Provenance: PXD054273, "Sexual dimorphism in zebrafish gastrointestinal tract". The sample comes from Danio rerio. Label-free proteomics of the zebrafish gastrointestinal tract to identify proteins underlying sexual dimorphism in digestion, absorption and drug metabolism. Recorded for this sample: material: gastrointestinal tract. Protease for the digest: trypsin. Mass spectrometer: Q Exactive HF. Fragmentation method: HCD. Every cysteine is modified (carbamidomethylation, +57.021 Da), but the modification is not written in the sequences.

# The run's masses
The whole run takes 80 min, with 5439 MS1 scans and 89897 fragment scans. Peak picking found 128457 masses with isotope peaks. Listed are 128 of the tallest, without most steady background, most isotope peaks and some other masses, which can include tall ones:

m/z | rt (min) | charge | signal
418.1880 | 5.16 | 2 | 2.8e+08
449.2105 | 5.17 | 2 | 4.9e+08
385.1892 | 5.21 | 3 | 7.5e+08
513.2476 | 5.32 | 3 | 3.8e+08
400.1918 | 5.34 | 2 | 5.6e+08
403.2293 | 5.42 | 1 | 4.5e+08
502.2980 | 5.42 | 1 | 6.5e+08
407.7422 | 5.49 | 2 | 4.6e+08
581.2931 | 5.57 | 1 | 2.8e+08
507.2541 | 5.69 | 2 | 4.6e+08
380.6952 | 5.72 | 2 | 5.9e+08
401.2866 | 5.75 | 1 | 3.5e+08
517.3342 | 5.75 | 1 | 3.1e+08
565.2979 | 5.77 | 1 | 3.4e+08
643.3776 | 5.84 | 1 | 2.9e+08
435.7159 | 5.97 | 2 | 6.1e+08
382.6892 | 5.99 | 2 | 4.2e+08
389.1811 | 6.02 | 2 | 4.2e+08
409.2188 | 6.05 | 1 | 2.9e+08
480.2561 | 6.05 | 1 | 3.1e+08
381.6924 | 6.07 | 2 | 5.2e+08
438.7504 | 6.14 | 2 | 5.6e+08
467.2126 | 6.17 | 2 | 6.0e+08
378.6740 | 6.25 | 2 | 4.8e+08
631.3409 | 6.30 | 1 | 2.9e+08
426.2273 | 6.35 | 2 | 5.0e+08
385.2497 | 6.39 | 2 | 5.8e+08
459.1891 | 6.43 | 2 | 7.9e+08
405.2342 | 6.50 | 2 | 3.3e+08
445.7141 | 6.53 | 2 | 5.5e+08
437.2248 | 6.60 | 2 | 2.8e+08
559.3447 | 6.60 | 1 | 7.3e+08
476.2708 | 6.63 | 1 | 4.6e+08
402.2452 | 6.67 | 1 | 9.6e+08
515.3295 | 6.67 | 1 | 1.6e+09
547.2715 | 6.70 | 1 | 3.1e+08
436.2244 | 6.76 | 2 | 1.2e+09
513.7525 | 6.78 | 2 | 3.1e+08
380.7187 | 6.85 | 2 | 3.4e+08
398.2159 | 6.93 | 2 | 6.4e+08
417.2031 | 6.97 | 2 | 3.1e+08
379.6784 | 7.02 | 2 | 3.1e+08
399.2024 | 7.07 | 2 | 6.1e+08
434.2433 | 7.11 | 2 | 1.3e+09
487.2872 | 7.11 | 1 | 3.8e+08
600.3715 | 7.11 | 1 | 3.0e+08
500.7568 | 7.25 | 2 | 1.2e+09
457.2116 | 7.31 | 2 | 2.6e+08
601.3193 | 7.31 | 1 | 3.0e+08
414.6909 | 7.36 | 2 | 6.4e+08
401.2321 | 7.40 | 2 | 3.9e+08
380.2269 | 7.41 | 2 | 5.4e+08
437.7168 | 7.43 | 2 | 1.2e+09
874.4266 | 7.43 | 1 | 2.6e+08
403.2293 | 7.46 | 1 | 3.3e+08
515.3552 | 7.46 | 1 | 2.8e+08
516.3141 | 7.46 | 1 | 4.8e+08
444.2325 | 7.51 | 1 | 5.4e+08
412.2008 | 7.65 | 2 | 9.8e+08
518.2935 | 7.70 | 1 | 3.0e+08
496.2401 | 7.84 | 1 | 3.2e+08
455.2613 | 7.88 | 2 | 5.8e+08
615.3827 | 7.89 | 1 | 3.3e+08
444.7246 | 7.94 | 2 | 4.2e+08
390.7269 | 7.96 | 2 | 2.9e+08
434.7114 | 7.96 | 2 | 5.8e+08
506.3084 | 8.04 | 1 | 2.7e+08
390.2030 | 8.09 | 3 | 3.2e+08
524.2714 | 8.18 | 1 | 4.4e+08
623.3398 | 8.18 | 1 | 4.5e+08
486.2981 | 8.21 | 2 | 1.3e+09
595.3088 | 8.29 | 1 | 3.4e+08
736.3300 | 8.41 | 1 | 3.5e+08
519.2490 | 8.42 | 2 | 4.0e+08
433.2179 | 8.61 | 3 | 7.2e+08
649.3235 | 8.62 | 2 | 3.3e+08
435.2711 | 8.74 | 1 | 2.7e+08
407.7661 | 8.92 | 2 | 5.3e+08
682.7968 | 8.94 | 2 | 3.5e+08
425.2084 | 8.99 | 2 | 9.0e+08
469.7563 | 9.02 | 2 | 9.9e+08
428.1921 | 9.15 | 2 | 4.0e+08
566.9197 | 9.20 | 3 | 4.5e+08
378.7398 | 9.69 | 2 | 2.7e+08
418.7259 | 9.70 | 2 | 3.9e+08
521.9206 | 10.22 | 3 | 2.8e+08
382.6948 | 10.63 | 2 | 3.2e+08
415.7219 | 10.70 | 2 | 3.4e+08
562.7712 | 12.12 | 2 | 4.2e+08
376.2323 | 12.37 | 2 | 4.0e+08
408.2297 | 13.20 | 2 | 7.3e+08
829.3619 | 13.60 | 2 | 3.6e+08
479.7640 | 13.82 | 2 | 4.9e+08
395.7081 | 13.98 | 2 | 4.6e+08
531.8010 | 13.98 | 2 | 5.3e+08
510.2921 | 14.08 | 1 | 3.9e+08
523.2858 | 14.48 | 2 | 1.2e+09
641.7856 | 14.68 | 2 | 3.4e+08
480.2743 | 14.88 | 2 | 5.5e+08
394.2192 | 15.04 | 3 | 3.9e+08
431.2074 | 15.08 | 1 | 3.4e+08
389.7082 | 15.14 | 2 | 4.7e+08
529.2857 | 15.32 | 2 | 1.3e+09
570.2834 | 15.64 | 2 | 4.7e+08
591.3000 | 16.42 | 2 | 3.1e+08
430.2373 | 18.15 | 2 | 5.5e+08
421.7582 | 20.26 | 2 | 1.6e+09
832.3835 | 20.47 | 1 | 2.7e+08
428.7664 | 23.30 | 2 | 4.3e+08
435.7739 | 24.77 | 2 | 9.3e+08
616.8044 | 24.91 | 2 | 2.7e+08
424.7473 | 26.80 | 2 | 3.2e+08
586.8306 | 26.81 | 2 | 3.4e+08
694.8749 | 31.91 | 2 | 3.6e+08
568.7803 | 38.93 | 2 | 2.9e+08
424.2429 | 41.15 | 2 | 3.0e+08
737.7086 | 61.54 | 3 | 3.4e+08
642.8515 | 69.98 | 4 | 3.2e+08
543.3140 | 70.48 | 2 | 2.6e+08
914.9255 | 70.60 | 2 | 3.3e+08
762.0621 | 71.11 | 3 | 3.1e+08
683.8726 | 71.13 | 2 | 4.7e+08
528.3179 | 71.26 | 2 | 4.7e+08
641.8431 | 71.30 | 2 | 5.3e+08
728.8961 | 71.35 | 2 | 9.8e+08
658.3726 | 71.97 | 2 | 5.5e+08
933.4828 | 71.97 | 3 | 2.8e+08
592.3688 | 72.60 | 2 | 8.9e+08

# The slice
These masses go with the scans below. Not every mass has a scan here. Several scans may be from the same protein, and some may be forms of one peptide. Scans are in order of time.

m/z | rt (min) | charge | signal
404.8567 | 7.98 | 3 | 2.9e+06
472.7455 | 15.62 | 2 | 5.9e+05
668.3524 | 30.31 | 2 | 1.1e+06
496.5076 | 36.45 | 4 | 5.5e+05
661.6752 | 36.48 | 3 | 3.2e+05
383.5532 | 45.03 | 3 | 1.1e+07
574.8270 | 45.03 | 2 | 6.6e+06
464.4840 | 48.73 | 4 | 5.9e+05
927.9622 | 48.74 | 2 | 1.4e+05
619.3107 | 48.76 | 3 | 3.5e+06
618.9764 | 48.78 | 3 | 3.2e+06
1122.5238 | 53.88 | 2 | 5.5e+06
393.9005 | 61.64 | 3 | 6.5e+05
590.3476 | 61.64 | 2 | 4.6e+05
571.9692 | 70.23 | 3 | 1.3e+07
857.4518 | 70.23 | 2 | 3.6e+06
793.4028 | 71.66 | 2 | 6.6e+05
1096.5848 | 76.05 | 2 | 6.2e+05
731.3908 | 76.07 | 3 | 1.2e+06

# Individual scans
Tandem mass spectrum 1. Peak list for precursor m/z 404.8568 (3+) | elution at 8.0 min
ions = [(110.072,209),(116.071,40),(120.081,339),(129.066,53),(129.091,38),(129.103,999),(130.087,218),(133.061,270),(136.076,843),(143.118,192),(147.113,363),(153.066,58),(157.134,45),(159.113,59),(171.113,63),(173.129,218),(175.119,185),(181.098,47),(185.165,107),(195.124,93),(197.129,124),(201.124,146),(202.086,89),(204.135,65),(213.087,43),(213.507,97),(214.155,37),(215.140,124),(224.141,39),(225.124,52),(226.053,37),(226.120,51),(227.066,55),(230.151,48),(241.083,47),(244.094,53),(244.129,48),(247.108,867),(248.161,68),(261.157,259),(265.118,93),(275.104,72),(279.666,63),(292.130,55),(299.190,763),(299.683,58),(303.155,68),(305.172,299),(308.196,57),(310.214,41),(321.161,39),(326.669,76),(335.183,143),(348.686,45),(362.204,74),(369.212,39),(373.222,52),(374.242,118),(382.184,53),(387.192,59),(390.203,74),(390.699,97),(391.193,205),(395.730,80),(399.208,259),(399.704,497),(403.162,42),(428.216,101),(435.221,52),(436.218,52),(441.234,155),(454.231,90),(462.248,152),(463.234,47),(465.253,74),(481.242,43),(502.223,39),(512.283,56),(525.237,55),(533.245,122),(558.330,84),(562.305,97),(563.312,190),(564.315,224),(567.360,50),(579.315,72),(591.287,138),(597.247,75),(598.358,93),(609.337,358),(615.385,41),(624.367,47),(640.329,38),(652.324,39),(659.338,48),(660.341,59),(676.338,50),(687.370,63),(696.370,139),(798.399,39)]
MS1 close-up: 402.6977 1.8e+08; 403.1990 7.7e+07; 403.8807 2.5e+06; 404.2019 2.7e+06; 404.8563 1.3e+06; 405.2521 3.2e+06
Potential peptides: no peptide assigned

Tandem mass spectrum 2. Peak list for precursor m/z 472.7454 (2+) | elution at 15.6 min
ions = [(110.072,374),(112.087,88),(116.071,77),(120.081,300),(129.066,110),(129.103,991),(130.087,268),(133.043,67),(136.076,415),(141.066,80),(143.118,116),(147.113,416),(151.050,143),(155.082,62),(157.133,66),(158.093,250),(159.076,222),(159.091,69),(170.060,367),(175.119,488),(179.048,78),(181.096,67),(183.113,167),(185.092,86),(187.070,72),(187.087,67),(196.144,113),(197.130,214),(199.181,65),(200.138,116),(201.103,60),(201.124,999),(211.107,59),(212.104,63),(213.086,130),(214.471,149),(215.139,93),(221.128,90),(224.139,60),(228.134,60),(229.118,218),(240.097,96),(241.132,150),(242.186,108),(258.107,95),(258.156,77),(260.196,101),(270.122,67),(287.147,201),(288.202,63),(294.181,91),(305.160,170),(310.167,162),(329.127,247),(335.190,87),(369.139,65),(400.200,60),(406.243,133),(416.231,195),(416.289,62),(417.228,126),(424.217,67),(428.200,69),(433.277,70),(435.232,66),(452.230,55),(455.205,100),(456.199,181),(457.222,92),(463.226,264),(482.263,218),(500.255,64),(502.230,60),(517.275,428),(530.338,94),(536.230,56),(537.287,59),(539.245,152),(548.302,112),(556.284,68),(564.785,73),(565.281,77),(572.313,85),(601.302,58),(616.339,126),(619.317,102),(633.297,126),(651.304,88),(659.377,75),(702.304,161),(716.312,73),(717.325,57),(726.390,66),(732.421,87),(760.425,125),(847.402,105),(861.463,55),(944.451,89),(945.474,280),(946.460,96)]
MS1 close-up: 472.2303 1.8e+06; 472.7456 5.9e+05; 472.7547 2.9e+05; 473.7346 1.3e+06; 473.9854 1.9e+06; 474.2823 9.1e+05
Potential peptides:
1) [-17.0265]-QTIHSTFK: 0.99
Matched peaks: 110.072 [imm. H]; 120.081 [imm. F]; 129.103 [y(1)-H2O]; 130.087 [y(1)-NH3]; 147.113 [y(1)]; 185.092 [a(2)]; 213.086 [b(2)]; 294.181 [y(2)]; 310.167 [y(5)²⁺]; 417.228 [y(7)²⁺]; 435.232 [a(4)]; 463.226 [b(4)]; 482.263 [y(4)]; 601.302 [y(5)-H2O]; 619.317 [y(5)]; 633.297 [b(6)-H2O]; 651.304 [b(6)]

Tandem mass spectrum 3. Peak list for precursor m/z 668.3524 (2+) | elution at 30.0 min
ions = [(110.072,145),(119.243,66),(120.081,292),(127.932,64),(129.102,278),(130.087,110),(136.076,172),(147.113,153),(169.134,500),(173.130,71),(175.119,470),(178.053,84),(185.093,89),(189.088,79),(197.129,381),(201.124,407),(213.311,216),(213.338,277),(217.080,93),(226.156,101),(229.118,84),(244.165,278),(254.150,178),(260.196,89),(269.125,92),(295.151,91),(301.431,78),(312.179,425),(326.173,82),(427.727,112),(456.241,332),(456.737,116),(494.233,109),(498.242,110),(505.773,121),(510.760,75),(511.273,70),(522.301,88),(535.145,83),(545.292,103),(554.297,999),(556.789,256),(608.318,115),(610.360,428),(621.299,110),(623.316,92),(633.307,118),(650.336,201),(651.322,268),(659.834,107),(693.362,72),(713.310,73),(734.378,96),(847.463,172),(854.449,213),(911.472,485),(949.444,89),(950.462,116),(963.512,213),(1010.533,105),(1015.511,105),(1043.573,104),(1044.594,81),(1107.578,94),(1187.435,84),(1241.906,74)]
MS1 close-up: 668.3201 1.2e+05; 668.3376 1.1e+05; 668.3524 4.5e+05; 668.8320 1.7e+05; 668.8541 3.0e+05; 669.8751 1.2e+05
Potential peptides:
1) DIPVGPM[+15.9949]PPATPK: 0.99
Matched peaks: 129.102 [y(1)-H2O]; 130.087 [y(1)-NH3]; 147.113 [y(1)]; 201.124 [a(2)]; 226.156 [y(2)-H2O]; 229.118 [b(2)]; 244.165 [y(2)]; 254.150 [internal PVG]; 326.173 [b(3)]; 427.727 [y(8)²⁺]; 456.241 [y(9)²⁺]; 498.242 [internal PVGPM[+15.9949]]; 505.773 [y(10)²⁺]; 522.301 [y(11)-CH4SO²⁺]; 545.292 [y(11)-H2O²⁺]; 554.297 [y(11)²⁺]; 610.360 [y(6)]; 659.834 [precursor-NH3²⁺]; 854.449 [y(8)]; 911.472 [y(9)]; 1010.533 [y(10)]; 1107.578 [y(11)]

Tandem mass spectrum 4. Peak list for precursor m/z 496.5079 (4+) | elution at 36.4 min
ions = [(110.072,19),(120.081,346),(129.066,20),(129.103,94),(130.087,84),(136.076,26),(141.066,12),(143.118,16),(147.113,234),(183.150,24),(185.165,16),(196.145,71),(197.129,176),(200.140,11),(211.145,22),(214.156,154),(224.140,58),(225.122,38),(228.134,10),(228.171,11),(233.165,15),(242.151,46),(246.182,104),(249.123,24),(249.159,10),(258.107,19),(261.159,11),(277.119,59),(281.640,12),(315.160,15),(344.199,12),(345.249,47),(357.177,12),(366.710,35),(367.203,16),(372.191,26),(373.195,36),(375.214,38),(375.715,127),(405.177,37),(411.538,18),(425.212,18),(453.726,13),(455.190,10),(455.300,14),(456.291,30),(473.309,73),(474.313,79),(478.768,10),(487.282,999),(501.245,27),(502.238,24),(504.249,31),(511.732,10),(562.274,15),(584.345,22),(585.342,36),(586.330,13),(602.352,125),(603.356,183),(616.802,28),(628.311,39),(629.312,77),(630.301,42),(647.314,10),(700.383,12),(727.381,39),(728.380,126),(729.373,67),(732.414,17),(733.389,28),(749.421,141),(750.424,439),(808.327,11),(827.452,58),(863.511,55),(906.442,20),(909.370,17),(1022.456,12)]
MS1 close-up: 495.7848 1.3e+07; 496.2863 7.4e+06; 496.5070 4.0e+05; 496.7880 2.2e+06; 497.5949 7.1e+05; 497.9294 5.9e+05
Potential peptides: none found

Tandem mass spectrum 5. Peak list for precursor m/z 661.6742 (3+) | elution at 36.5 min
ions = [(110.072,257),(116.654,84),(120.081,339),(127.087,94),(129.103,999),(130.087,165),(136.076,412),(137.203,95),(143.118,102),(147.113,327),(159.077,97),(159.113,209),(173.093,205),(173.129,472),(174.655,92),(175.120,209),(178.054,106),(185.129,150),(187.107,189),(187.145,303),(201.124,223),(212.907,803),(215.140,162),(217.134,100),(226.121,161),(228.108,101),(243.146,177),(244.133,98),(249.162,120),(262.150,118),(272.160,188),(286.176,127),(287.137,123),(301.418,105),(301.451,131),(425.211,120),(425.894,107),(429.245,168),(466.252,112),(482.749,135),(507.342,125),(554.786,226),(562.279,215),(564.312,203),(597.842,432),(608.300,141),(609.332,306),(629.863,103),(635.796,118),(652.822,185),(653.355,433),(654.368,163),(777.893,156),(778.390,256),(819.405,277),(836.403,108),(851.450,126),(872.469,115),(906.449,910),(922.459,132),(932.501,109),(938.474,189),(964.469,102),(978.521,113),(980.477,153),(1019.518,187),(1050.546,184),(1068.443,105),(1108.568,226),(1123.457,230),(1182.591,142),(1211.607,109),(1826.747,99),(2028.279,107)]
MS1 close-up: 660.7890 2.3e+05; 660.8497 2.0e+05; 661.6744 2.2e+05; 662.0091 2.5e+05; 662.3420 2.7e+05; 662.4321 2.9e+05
Potential peptides:
1) KDGKPFQYISGSIHYSR: 0.99
Matched peaks: 110.072 [imm. H]; 120.081 [imm. F]; 136.076 [imm. Y]; 175.120 [y(1)]; 226.121 [b(2)-H2O]; 244.133 [b(2)]; 262.150 [y(2)]; 425.211 [y(3)]; 429.245 [b(4)]; 482.749 [b(8)²⁺]; 562.279 [y(4)]; 777.893 [y(13)²⁺]; 778.390 [y(13)²⁺ iso1]; 819.405 [y(7)]; 906.449 [y(8)]; 1019.518 [y(9)]; 1182.591 [y(10)]

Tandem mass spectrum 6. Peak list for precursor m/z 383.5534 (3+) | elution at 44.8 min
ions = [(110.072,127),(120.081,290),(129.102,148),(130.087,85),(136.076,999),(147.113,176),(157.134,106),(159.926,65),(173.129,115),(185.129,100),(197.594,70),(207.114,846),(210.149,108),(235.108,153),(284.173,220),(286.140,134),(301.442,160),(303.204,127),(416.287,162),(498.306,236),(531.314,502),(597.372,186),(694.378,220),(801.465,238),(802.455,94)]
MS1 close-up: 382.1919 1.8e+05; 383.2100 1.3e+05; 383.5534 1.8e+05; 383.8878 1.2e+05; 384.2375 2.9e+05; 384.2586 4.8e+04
Potential peptides:
1) LAYGFVTLHK: 0.99
Matched peaks: 110.072 [imm. H]; 120.081 [imm. F]; 129.102 [y(1)-H2O]; 130.087 [y(1)-NH3]; 136.076 [imm. Y]; 147.113 [y(1)]; 157.134 [a(2)]; 185.129 [b(2)]; 207.114 [internal AY-CO]; 235.108 [internal AY]; 284.173 [y(2)]; 498.306 [y(4)]; 597.372 [y(5)]; 801.465 [y(7)]

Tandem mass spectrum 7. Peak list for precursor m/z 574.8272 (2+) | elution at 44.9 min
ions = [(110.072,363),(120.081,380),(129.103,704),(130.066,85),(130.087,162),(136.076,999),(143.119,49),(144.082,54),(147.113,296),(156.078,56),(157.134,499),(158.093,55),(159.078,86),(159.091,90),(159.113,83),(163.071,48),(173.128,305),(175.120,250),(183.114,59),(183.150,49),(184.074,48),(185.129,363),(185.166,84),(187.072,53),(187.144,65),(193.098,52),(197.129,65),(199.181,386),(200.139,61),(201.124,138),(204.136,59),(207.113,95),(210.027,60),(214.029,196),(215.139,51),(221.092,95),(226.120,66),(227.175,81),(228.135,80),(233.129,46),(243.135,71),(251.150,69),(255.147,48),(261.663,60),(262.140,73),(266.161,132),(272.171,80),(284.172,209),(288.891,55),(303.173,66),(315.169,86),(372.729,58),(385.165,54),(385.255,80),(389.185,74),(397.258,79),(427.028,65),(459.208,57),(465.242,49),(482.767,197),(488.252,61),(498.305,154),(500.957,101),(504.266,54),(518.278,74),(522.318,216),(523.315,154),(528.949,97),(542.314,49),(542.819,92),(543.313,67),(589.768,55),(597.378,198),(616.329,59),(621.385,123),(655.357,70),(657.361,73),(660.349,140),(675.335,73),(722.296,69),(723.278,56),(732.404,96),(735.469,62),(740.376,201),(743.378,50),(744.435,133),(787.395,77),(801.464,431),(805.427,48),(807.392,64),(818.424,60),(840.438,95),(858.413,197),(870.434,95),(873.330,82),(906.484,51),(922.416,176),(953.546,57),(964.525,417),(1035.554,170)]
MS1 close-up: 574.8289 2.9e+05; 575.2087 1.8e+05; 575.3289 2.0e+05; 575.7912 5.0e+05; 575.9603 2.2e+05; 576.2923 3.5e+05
The same neutral mass as scan 6, in a different charge state and at about the same time. The peaks in common include scan 6's b(2), y(1), y(2), y(4), y(5) and y(7).
Potential peptides:
1) LAYGFVTLHK: 0.99
Matched peaks: 110.072 [imm. H]; 120.081 [imm. F]; 129.103 [y(1)-H2O]; 130.087 [y(1)-NH3]; 136.076 [imm. Y]; 147.113 [y(1)]; 157.134 [a(2)]; 185.129 [b(2)]; 266.161 [y(2)-H2O]; 284.172 [y(2)]; 372.729 [y(6)²⁺]; 397.258 [y(3)]; 482.767 [y(8)²⁺]; 498.305 [y(4)]; 597.378 [y(5)]; 744.435 [y(6)]; 801.464 [y(7)]; 964.525 [y(8)]; 1035.554 [y(9)]

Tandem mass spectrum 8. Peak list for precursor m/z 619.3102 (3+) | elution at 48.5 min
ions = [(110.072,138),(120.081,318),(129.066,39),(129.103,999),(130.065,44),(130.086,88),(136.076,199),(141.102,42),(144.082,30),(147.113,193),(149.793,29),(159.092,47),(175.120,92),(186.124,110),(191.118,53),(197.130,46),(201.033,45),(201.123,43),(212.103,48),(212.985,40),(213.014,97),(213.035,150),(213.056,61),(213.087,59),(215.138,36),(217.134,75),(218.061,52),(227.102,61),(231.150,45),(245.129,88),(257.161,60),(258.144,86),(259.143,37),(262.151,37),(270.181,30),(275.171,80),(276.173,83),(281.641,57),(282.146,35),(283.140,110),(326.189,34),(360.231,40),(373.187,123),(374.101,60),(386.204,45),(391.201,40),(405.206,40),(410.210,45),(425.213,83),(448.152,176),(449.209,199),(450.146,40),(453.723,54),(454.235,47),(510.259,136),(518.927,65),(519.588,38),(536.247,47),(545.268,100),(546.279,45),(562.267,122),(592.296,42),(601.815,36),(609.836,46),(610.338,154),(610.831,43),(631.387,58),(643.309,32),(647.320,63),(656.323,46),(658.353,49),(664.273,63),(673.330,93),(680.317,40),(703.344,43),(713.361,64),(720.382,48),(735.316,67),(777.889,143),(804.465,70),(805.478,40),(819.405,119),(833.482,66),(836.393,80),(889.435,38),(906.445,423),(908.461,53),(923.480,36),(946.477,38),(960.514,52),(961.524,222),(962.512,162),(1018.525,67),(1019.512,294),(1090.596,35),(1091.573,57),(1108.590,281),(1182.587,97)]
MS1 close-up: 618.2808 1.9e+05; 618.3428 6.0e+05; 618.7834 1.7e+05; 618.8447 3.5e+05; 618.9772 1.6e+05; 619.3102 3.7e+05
Potential peptides:
1) DGKPFQYISGSIHYSR as its M+1 isotope: 0.99
Matched peaks: 110.072 [imm. H]; 120.081 [imm. F]; 136.076 [imm. Y]; 175.120 [y(1)]; 258.144 [internal ISG]; 262.151 [y(2)]; 281.641 [y(4)²⁺]; 283.140 [b(3)-H2O]; 373.187 [y(6)-NH3²⁺]; 410.210 [y(7)²⁺]; 425.213 [y(3)]; 453.723 [y(8)²⁺]; 510.259 [y(9)²⁺]; 518.927 [y(13)³⁺]; 536.247 [internal PFQY]; 545.268 [b(5)]; 562.267 [y(4)]; 647.320 [b(12)²⁺]; 673.330 [b(6)]; 777.889 [y(13)²⁺]; 819.405 [y(7)]; 836.393 [b(7)]; 906.445 [y(8)]; 1019.512 [y(9)]; 1182.587 [y(10)]

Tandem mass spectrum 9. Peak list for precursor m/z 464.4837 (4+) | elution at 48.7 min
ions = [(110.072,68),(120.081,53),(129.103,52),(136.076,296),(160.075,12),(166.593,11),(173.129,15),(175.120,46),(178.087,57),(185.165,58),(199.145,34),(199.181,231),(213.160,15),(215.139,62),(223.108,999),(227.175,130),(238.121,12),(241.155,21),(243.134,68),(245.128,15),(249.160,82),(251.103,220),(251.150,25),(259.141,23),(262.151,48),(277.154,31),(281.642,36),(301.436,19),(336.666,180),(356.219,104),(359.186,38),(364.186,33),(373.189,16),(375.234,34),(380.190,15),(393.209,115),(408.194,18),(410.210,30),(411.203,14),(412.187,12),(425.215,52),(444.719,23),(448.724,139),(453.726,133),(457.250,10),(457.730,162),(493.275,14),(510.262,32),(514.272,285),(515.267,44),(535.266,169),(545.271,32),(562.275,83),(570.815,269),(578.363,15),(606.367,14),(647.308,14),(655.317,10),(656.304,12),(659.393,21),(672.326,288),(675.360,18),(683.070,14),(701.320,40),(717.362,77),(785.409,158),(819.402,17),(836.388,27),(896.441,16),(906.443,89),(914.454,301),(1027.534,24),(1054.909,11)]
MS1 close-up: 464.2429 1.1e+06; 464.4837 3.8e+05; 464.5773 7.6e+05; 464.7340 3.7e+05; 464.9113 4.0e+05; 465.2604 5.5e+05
Against scan 5, this peptide measures about 128.10 Da lighter. The peaks in common include scan 5's y(1), y(2), y(3), y(4), y(7) and y(8).
Potential peptides:
1) DGKPFQYISGSIHYSR: 0.99
Matched peaks: 110.072 [imm. H]; 120.081 [imm. F]; 136.076 [imm. Y]; 175.120 [y(1)]; 245.128 [y(2)-NH3]; 262.151 [y(2)]; 281.642 [y(4)²⁺]; 373.189 [y(6)-NH3²⁺]; 380.190 [b(4)-H2O]; 408.194 [y(3)-NH3]; 410.210 [y(7)²⁺]; 425.215 [y(3)]; 444.719 [y(8)-H2O²⁺]; 453.726 [y(8)²⁺]; 510.262 [y(9)²⁺]; 545.271 [b(5)]; 562.275 [y(4)]; 647.308 [y(11)-NH3²⁺]; 655.317 [b(6)-H2O]; 656.304 [b(6)-NH3]; 675.360 [y(5)]; 819.402 [y(7)]; 836.388 [b(7)]; 906.443 [y(8)]
Further peaks fit a co-eluting peptide: SYLIEIHCISR (3+, m/z 464.24): 251.103 [b(2)]; 364.186 [b(3)]; 375.234 [y(3)]; 535.266 [y(4)]; 672.326 [y(5)]; 785.409 [y(6)]; 914.454 [y(7)]; 1027.534 [y(8)]

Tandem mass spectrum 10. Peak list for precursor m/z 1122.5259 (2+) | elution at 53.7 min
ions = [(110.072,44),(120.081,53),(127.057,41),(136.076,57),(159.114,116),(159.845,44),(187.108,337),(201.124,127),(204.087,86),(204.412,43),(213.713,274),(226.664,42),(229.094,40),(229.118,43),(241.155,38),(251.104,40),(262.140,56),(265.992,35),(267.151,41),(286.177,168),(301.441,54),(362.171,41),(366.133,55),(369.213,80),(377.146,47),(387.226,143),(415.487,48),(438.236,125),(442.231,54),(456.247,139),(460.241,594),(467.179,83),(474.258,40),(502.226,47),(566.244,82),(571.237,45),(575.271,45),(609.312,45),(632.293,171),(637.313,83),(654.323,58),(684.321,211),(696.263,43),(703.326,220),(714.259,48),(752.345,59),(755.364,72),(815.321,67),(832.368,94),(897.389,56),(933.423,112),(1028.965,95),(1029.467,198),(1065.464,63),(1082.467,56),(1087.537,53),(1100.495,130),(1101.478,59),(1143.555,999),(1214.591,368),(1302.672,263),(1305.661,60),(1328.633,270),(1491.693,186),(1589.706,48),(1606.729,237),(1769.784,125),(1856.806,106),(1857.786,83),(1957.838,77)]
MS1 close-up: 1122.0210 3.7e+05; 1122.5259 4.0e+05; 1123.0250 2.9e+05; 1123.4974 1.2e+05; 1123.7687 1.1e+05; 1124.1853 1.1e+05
Potential peptides:
1) SVVTSYDYNAPLTEAGDPTDK as its M+1 isotope: 0.99
Matched peaks: 136.076 [imm. Y]; 159.114 [a(2)]; 187.108 [b(2)]; 201.124 [internal VT]; 251.104 [internal SY]; 262.140 [y(2)]; 286.177 [b(3)]; 366.133 [internal SYD]; 369.213 [b(4)-H2O]; 387.226 [b(4)]; 442.231 [y(4)-H2O]; 456.247 [b(5)-H2O]; 460.241 [y(4)]; 467.179 [internal TSYD]; 474.258 [b(5)]; 575.271 [y(5)]; 632.293 [y(6)]; 637.313 [b(6)]; 703.326 [y(7)]; 752.345 [b(7)]; 832.368 [y(8)]; 897.389 [b(8)-H2O]; 933.423 [y(9)]; 1028.965 [y(19)²⁺]; 1029.467 [b(9)]; 1082.467 [b(10)-H2O]; 1100.495 [b(10)]; 1143.555 [y(11)]; 1214.591 [y(12)]; 1328.633 [y(13)]; 1491.693 [y(14)]; 1589.706 [y(15)-NH3]; 1606.729 [y(15)]; 1769.784 [y(16)]; 1856.806 [y(17)]; 1957.838 [y(18)]

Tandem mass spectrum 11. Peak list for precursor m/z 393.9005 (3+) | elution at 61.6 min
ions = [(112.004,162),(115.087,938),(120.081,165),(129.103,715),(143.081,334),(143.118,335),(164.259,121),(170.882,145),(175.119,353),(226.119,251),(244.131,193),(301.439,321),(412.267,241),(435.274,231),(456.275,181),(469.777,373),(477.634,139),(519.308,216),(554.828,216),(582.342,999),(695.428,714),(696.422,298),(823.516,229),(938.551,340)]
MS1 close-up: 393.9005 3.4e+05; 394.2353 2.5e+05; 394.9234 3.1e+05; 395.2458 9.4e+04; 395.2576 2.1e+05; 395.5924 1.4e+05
Potential peptides:
1) AAVDKLFFIR: 0.99
Matched peaks: 115.087 [a(2)]; 120.081 [imm. F]; 143.081 [b(2)]; 175.119 [y(1)]; 244.131 [internal DK]; 412.267 [y(6)²⁺]; 435.274 [y(3)]; 469.777 [y(7)²⁺]; 519.308 [y(8)²⁺]; 554.828 [y(9)²⁺]; 582.342 [y(4)]; 695.428 [y(5)]; 823.516 [y(6)]; 938.551 [y(7)]

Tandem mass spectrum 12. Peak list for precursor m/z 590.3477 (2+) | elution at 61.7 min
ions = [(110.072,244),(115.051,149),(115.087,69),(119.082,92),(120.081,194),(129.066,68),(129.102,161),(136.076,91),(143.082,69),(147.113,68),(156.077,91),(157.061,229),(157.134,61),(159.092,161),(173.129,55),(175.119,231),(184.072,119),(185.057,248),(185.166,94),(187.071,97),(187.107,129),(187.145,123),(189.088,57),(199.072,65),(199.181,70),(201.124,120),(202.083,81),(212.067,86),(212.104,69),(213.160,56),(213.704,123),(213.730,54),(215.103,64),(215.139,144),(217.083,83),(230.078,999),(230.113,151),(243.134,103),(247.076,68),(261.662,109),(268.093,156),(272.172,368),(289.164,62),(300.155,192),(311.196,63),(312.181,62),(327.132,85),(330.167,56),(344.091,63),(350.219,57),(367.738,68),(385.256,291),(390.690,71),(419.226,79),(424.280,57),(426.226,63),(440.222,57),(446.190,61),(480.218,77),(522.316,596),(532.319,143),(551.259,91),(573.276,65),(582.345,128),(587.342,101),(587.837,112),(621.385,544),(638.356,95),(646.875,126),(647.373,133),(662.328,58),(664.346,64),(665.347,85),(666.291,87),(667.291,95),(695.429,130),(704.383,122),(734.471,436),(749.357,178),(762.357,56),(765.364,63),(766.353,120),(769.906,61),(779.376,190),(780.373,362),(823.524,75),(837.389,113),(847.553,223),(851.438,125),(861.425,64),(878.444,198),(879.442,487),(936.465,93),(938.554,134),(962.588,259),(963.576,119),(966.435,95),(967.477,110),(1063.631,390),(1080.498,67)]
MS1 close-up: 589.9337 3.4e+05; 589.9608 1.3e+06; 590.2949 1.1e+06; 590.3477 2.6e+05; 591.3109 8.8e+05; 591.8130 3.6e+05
Same neutral mass as scan 11, at another charge and at about the same time. Recurring here: that scan's b(2), y(1), y(4), y(5), y(6) and y(7).
Potential peptides:
1) AAVDKLFFIR: 0.90
Matched peaks: 115.087 [a(2)]; 120.081 [imm. F]; 143.082 [b(2)]; 175.119 [y(1)]; 582.345 [y(4)]; 695.429 [y(5)]; 823.524 [y(6)]; 938.554 [y(7)]

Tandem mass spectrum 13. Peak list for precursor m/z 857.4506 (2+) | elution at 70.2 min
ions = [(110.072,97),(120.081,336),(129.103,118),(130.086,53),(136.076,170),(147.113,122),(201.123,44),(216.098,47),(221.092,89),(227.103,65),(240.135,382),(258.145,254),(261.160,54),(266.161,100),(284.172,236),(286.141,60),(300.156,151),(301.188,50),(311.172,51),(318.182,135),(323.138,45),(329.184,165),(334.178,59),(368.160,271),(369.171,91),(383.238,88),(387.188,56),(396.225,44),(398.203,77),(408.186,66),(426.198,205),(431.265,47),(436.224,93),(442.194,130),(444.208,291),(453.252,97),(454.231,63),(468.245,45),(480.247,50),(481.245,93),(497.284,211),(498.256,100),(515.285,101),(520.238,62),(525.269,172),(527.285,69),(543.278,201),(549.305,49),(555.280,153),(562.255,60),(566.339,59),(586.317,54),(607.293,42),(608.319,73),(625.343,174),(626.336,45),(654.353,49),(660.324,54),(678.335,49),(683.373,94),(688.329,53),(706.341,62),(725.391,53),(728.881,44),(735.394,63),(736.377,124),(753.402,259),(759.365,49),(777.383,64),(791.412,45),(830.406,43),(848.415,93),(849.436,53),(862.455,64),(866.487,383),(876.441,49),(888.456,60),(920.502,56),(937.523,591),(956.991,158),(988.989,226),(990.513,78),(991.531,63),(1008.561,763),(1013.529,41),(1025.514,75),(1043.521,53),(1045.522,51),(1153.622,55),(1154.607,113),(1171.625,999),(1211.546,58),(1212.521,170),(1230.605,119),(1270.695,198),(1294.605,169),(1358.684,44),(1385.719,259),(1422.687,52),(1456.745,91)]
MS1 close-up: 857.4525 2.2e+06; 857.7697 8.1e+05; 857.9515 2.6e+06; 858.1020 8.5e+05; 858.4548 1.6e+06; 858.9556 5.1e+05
Potential peptides:
1) GSLADVYAALQQNVHK: 0.99
Matched peaks: 110.072 [imm. H]; 129.103 [y(1)-H2O]; 130.086 [y(1)-NH3]; 136.076 [imm. Y]; 147.113 [y(1)]; 201.123 [internal SL]; 240.135 [b(3)-H2O]; 258.145 [b(3)]; 266.161 [y(2)-H2O]; 284.172 [y(2)]; 286.141 [internal ADV]; 300.156 [internal LAD]; 301.188 [a(4)]; 311.172 [b(4)-H2O]; 329.184 [b(4)]; 334.178 [internal VYA]; 383.238 [y(3)]; 387.188 [internal SLAD]; 426.198 [b(5)-H2O]; 444.208 [b(5)]; 497.284 [y(4)]; 515.285 [a(6)]; 525.269 [b(6)-H2O]; 543.278 [b(6)]; 586.317 [y(10)²⁺]; 608.319 [y(5)-NH3]; 625.343 [y(5)]; 688.329 [b(7)-H2O]; 706.341 [b(7)]; 728.881 [y(13)²⁺]; 736.377 [y(6)-NH3]; 753.402 [y(6)]; 759.365 [b(8)-H2O]; 777.383 [b(8)]; 830.406 [b(9)-H2O]; 848.415 [b(9)]; 866.487 [y(7)]; 920.502 [y(8)-NH3]; 937.523 [y(8)]; 991.531 [y(9)-NH3]; 1008.561 [y(9)]; 1154.607 [y(10)-NH3]; 1171.625 [y(10)]; 1270.695 [y(11)]; 1385.719 [y(12)]; 1456.745 [y(13)]

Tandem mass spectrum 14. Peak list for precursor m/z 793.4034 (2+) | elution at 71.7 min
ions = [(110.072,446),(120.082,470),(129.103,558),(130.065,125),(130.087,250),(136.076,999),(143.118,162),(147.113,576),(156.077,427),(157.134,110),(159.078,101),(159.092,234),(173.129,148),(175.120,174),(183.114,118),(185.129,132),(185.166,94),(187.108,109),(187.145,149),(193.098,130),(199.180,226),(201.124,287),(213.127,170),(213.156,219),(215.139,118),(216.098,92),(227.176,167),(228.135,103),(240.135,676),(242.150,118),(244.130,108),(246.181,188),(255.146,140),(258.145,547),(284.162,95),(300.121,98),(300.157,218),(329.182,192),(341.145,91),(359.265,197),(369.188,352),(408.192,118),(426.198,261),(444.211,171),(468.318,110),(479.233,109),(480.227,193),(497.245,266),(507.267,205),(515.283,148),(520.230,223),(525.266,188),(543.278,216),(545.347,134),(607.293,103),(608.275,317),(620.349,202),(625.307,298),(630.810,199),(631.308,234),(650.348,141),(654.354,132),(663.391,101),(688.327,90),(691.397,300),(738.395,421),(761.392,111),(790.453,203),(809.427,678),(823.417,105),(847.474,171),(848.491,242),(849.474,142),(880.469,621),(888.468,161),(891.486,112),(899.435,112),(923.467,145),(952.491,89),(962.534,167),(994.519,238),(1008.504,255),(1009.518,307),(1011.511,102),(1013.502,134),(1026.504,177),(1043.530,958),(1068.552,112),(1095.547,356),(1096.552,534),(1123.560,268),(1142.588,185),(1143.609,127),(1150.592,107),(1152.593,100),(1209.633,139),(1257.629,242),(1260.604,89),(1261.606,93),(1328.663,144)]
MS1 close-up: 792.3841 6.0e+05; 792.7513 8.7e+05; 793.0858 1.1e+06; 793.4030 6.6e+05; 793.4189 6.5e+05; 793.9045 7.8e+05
Against scan 13, this peptide measures about 128.09 Da lighter. The peaks in common include scan 13's b(3), b(4), b(5) and b(6). Moved by the same mass: scan 13's y(2) to 156.077 (y(1) here), y(3) to 255.146 (y(2) here), y(4) to 369.188 (y(3) here), y(5) to 497.245 (y(4) here), y(6) to 625.307 (y(5) here).
Potential peptides:
1) GSLADVYAALQQNVH: 0.99
Matched peaks: 110.072 [imm. H]; 136.076 [imm. Y]; 156.077 [y(1)]; 157.134 [internal LA-CO]; 173.129 [internal SL-CO]; 183.114 [internal SL-H2O]; 185.129 [internal LA]; 201.124 [internal SL]; 240.135 [b(3)-H2O]; 242.150 [internal LQ]; 255.146 [y(2)]; 258.145 [b(3)]; 300.157 [internal LAD]; 329.182 [b(4)]; 369.188 [y(3)]; 426.198 [b(5)-H2O]; 444.211 [b(5)]; 479.233 [y(4)-H2O]; 497.245 [y(4)]; 515.283 [a(6)]; 525.266 [b(6)-H2O]; 543.278 [b(6)]; 608.275 [y(5)-NH3]; 625.307 [y(5)]; 688.327 [b(7)-H2O]; 738.395 [y(6)]; 809.427 [y(7)]; 880.469 [y(8)]; 1026.504 [y(9)-NH3]; 1043.530 [y(9)]; 1142.588 [y(10)]; 1257.629 [y(11)]; 1328.663 [y(12)]

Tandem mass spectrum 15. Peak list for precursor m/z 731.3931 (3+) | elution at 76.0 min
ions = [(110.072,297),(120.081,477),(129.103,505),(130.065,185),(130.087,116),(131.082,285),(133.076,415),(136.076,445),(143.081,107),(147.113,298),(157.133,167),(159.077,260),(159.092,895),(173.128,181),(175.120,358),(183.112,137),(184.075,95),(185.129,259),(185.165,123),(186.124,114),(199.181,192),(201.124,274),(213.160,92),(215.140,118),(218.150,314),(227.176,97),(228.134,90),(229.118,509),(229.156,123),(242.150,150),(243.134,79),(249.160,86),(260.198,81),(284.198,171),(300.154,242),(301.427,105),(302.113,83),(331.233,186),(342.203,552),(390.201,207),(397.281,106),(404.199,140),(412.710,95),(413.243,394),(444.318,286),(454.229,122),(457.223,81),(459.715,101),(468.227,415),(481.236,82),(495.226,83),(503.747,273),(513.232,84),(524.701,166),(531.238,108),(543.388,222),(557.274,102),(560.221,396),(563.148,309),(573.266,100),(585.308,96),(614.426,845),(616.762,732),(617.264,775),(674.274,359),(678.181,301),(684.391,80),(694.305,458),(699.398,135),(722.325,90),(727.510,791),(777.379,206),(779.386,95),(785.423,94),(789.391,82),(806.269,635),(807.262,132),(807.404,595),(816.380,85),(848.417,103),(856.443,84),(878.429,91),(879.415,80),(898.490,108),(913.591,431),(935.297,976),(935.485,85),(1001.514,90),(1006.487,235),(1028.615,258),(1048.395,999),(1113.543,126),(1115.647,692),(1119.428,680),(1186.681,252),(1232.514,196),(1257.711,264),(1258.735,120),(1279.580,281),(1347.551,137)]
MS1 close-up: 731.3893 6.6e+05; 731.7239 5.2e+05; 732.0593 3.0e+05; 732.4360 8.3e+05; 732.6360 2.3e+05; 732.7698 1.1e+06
Potential peptides:
1) SADKEYLQAASDWLAVLLAK: 0.99
Matched peaks: 129.103 [y(1)-H2O]; 130.087 [y(1)-NH3]; 131.082 [a(2)]; 136.076 [imm. Y]; 147.113 [y(1)]; 159.077 [b(2)]; 159.092 [imm. W]; 201.124 [y(2)-NH3]; 218.150 [y(2)]; 284.198 [internal LAV]; 331.233 [y(3)]; 397.281 [internal LAVL]; 404.199 [b(7)²⁺]; 444.318 [y(4)]; 459.715 [b(8)-NH3²⁺]; 468.227 [b(8)²⁺]; 503.747 [b(9)²⁺]; 513.232 [b(5)-H2O]; 531.238 [b(5)]; 543.388 [y(5)]; 614.426 [y(6)]; 684.391 [y(13)-H2O²⁺]; 694.305 [b(6)]; 727.510 [y(7)]; 816.380 [b(15)-H2O²⁺]; 913.591 [y(8)]; 1006.487 [b(9)]; 1028.615 [y(9)]; 1115.647 [y(10)]; 1186.681 [y(11)]; 1257.711 [y(12)]; 1279.580 [b(12)]

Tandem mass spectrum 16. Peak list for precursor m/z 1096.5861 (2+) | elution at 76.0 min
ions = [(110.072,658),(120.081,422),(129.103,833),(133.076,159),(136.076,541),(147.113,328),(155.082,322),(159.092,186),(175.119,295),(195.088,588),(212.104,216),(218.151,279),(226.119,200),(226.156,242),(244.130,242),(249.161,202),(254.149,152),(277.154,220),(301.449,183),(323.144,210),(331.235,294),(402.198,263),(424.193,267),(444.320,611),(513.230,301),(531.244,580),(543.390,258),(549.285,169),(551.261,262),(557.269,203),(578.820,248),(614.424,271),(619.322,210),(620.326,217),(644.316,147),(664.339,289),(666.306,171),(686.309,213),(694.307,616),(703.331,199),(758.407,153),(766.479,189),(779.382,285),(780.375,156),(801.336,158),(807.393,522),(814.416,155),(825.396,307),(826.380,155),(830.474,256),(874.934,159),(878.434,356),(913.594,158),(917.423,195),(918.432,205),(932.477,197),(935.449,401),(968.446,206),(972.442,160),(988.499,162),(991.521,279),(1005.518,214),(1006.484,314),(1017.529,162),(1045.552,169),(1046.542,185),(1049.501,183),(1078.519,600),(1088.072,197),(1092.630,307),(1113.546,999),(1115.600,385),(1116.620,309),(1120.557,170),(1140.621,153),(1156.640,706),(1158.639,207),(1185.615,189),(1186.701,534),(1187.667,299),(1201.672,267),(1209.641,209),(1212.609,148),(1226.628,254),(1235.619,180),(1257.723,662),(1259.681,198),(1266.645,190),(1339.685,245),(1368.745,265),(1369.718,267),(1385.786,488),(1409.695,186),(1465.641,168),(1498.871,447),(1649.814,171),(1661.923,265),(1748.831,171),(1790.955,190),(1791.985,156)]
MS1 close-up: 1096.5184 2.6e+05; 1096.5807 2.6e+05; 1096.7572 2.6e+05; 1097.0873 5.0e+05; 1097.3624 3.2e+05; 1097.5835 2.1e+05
The same neutral mass as scan 15, in a different charge state and at about the same time. Shared peaks include that scan's y(2), y(3), y(4), y(5), y(6), y(8), y(11) and y(12).
Potential peptides:
1) SADKEYLQAASDWLAVLLAK: 0.99
Matched peaks: 129.103 [y(1)-H2O]; 136.076 [imm. Y]; 147.113 [y(1)]; 159.092 [imm. W]; 218.151 [y(2)]; 331.235 [y(3)]; 402.198 [b(4)]; 444.320 [y(4)]; 513.230 [b(5)-H2O]; 531.244 [b(5)]; 543.390 [y(5)]; 614.424 [y(6)]; 694.307 [b(6)]; 807.393 [b(7)]; 825.396 [b(15)²⁺]; 874.934 [b(16)²⁺]; 913.594 [y(8)]; 917.423 [b(8)-H2O]; 918.432 [b(8)-NH3]; 935.449 [b(8)]; 1006.484 [b(9)]; 1088.072 [precursor-NH3²⁺]; 1186.701 [y(11)]; 1257.723 [y(12)]; 1368.745 [y(13)-NH3]; 1385.786 [y(13)]; 1465.641 [b(13)]; 1498.871 [y(14)]; 1661.923 [y(15)]; 1748.831 [b(16)]; 1790.955 [y(16)]

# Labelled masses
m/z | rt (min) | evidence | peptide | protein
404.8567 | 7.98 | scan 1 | unlabelled | -
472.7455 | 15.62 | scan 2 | [-17.0265]-QTIHSTFK | abcd3a
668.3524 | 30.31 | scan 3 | DIPVGPM[+15.9949]PPATPK | glb1l
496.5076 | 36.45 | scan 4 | unlabelled | -
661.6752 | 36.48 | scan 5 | KDGKPFQYISGSIHYSR | glb1l
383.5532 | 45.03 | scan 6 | LAYGFVTLHK | glb1l
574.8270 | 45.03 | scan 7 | LAYGFVTLHK | glb1l
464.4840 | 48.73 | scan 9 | DGKPFQYISGSIHYSR | glb1l
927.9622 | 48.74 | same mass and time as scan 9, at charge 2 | DGKPFQYISGSIHYSR | glb1l
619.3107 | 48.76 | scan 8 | DGKPFQYISGSIHYSR as its M+1 isotope | glb1l
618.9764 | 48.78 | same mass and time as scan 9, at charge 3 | DGKPFQYISGSIHYSR | glb1l
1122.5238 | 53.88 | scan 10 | SVVTSYDYNAPLTEAGDPTDK as its M+1 isotope | glb1l
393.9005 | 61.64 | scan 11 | AAVDKLFFIR | abcd3a
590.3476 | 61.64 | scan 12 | AAVDKLFFIR | abcd3a
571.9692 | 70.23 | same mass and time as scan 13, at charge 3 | GSLADVYAALQQNVHK | acot19
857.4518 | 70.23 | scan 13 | GSLADVYAALQQNVHK | acot19
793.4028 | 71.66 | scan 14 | GSLADVYAALQQNVH | acot19
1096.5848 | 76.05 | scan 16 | SADKEYLQAASDWLAVLLAK | glb1l
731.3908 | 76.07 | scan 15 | SADKEYLQAASDWLAVLLAK | glb1l

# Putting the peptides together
- Scans 2, 11 and 12: 2 peptides of ATP-binding cassette sub-family D member 3 (abcd3a, A0A8M9PXC6). These scans cover residues 56-65 and 289-296 of its 656 residues.
- Scans 3, 5, 6, 7, 8, 9, 10, 15 and 16: 6 peptides of Beta-galactosidase-1-like protein precursor (glb1l, F1QXE8). These scans cover residues 38-54, 144-163, 323-343 and 356-378 of its 629 residues.
- Scans 13 and 14: 2 peptides of Acyl-CoA thioesterase 19 (acot19, Q5U3W6). These scans cover residues 274-289 of its 431 residues.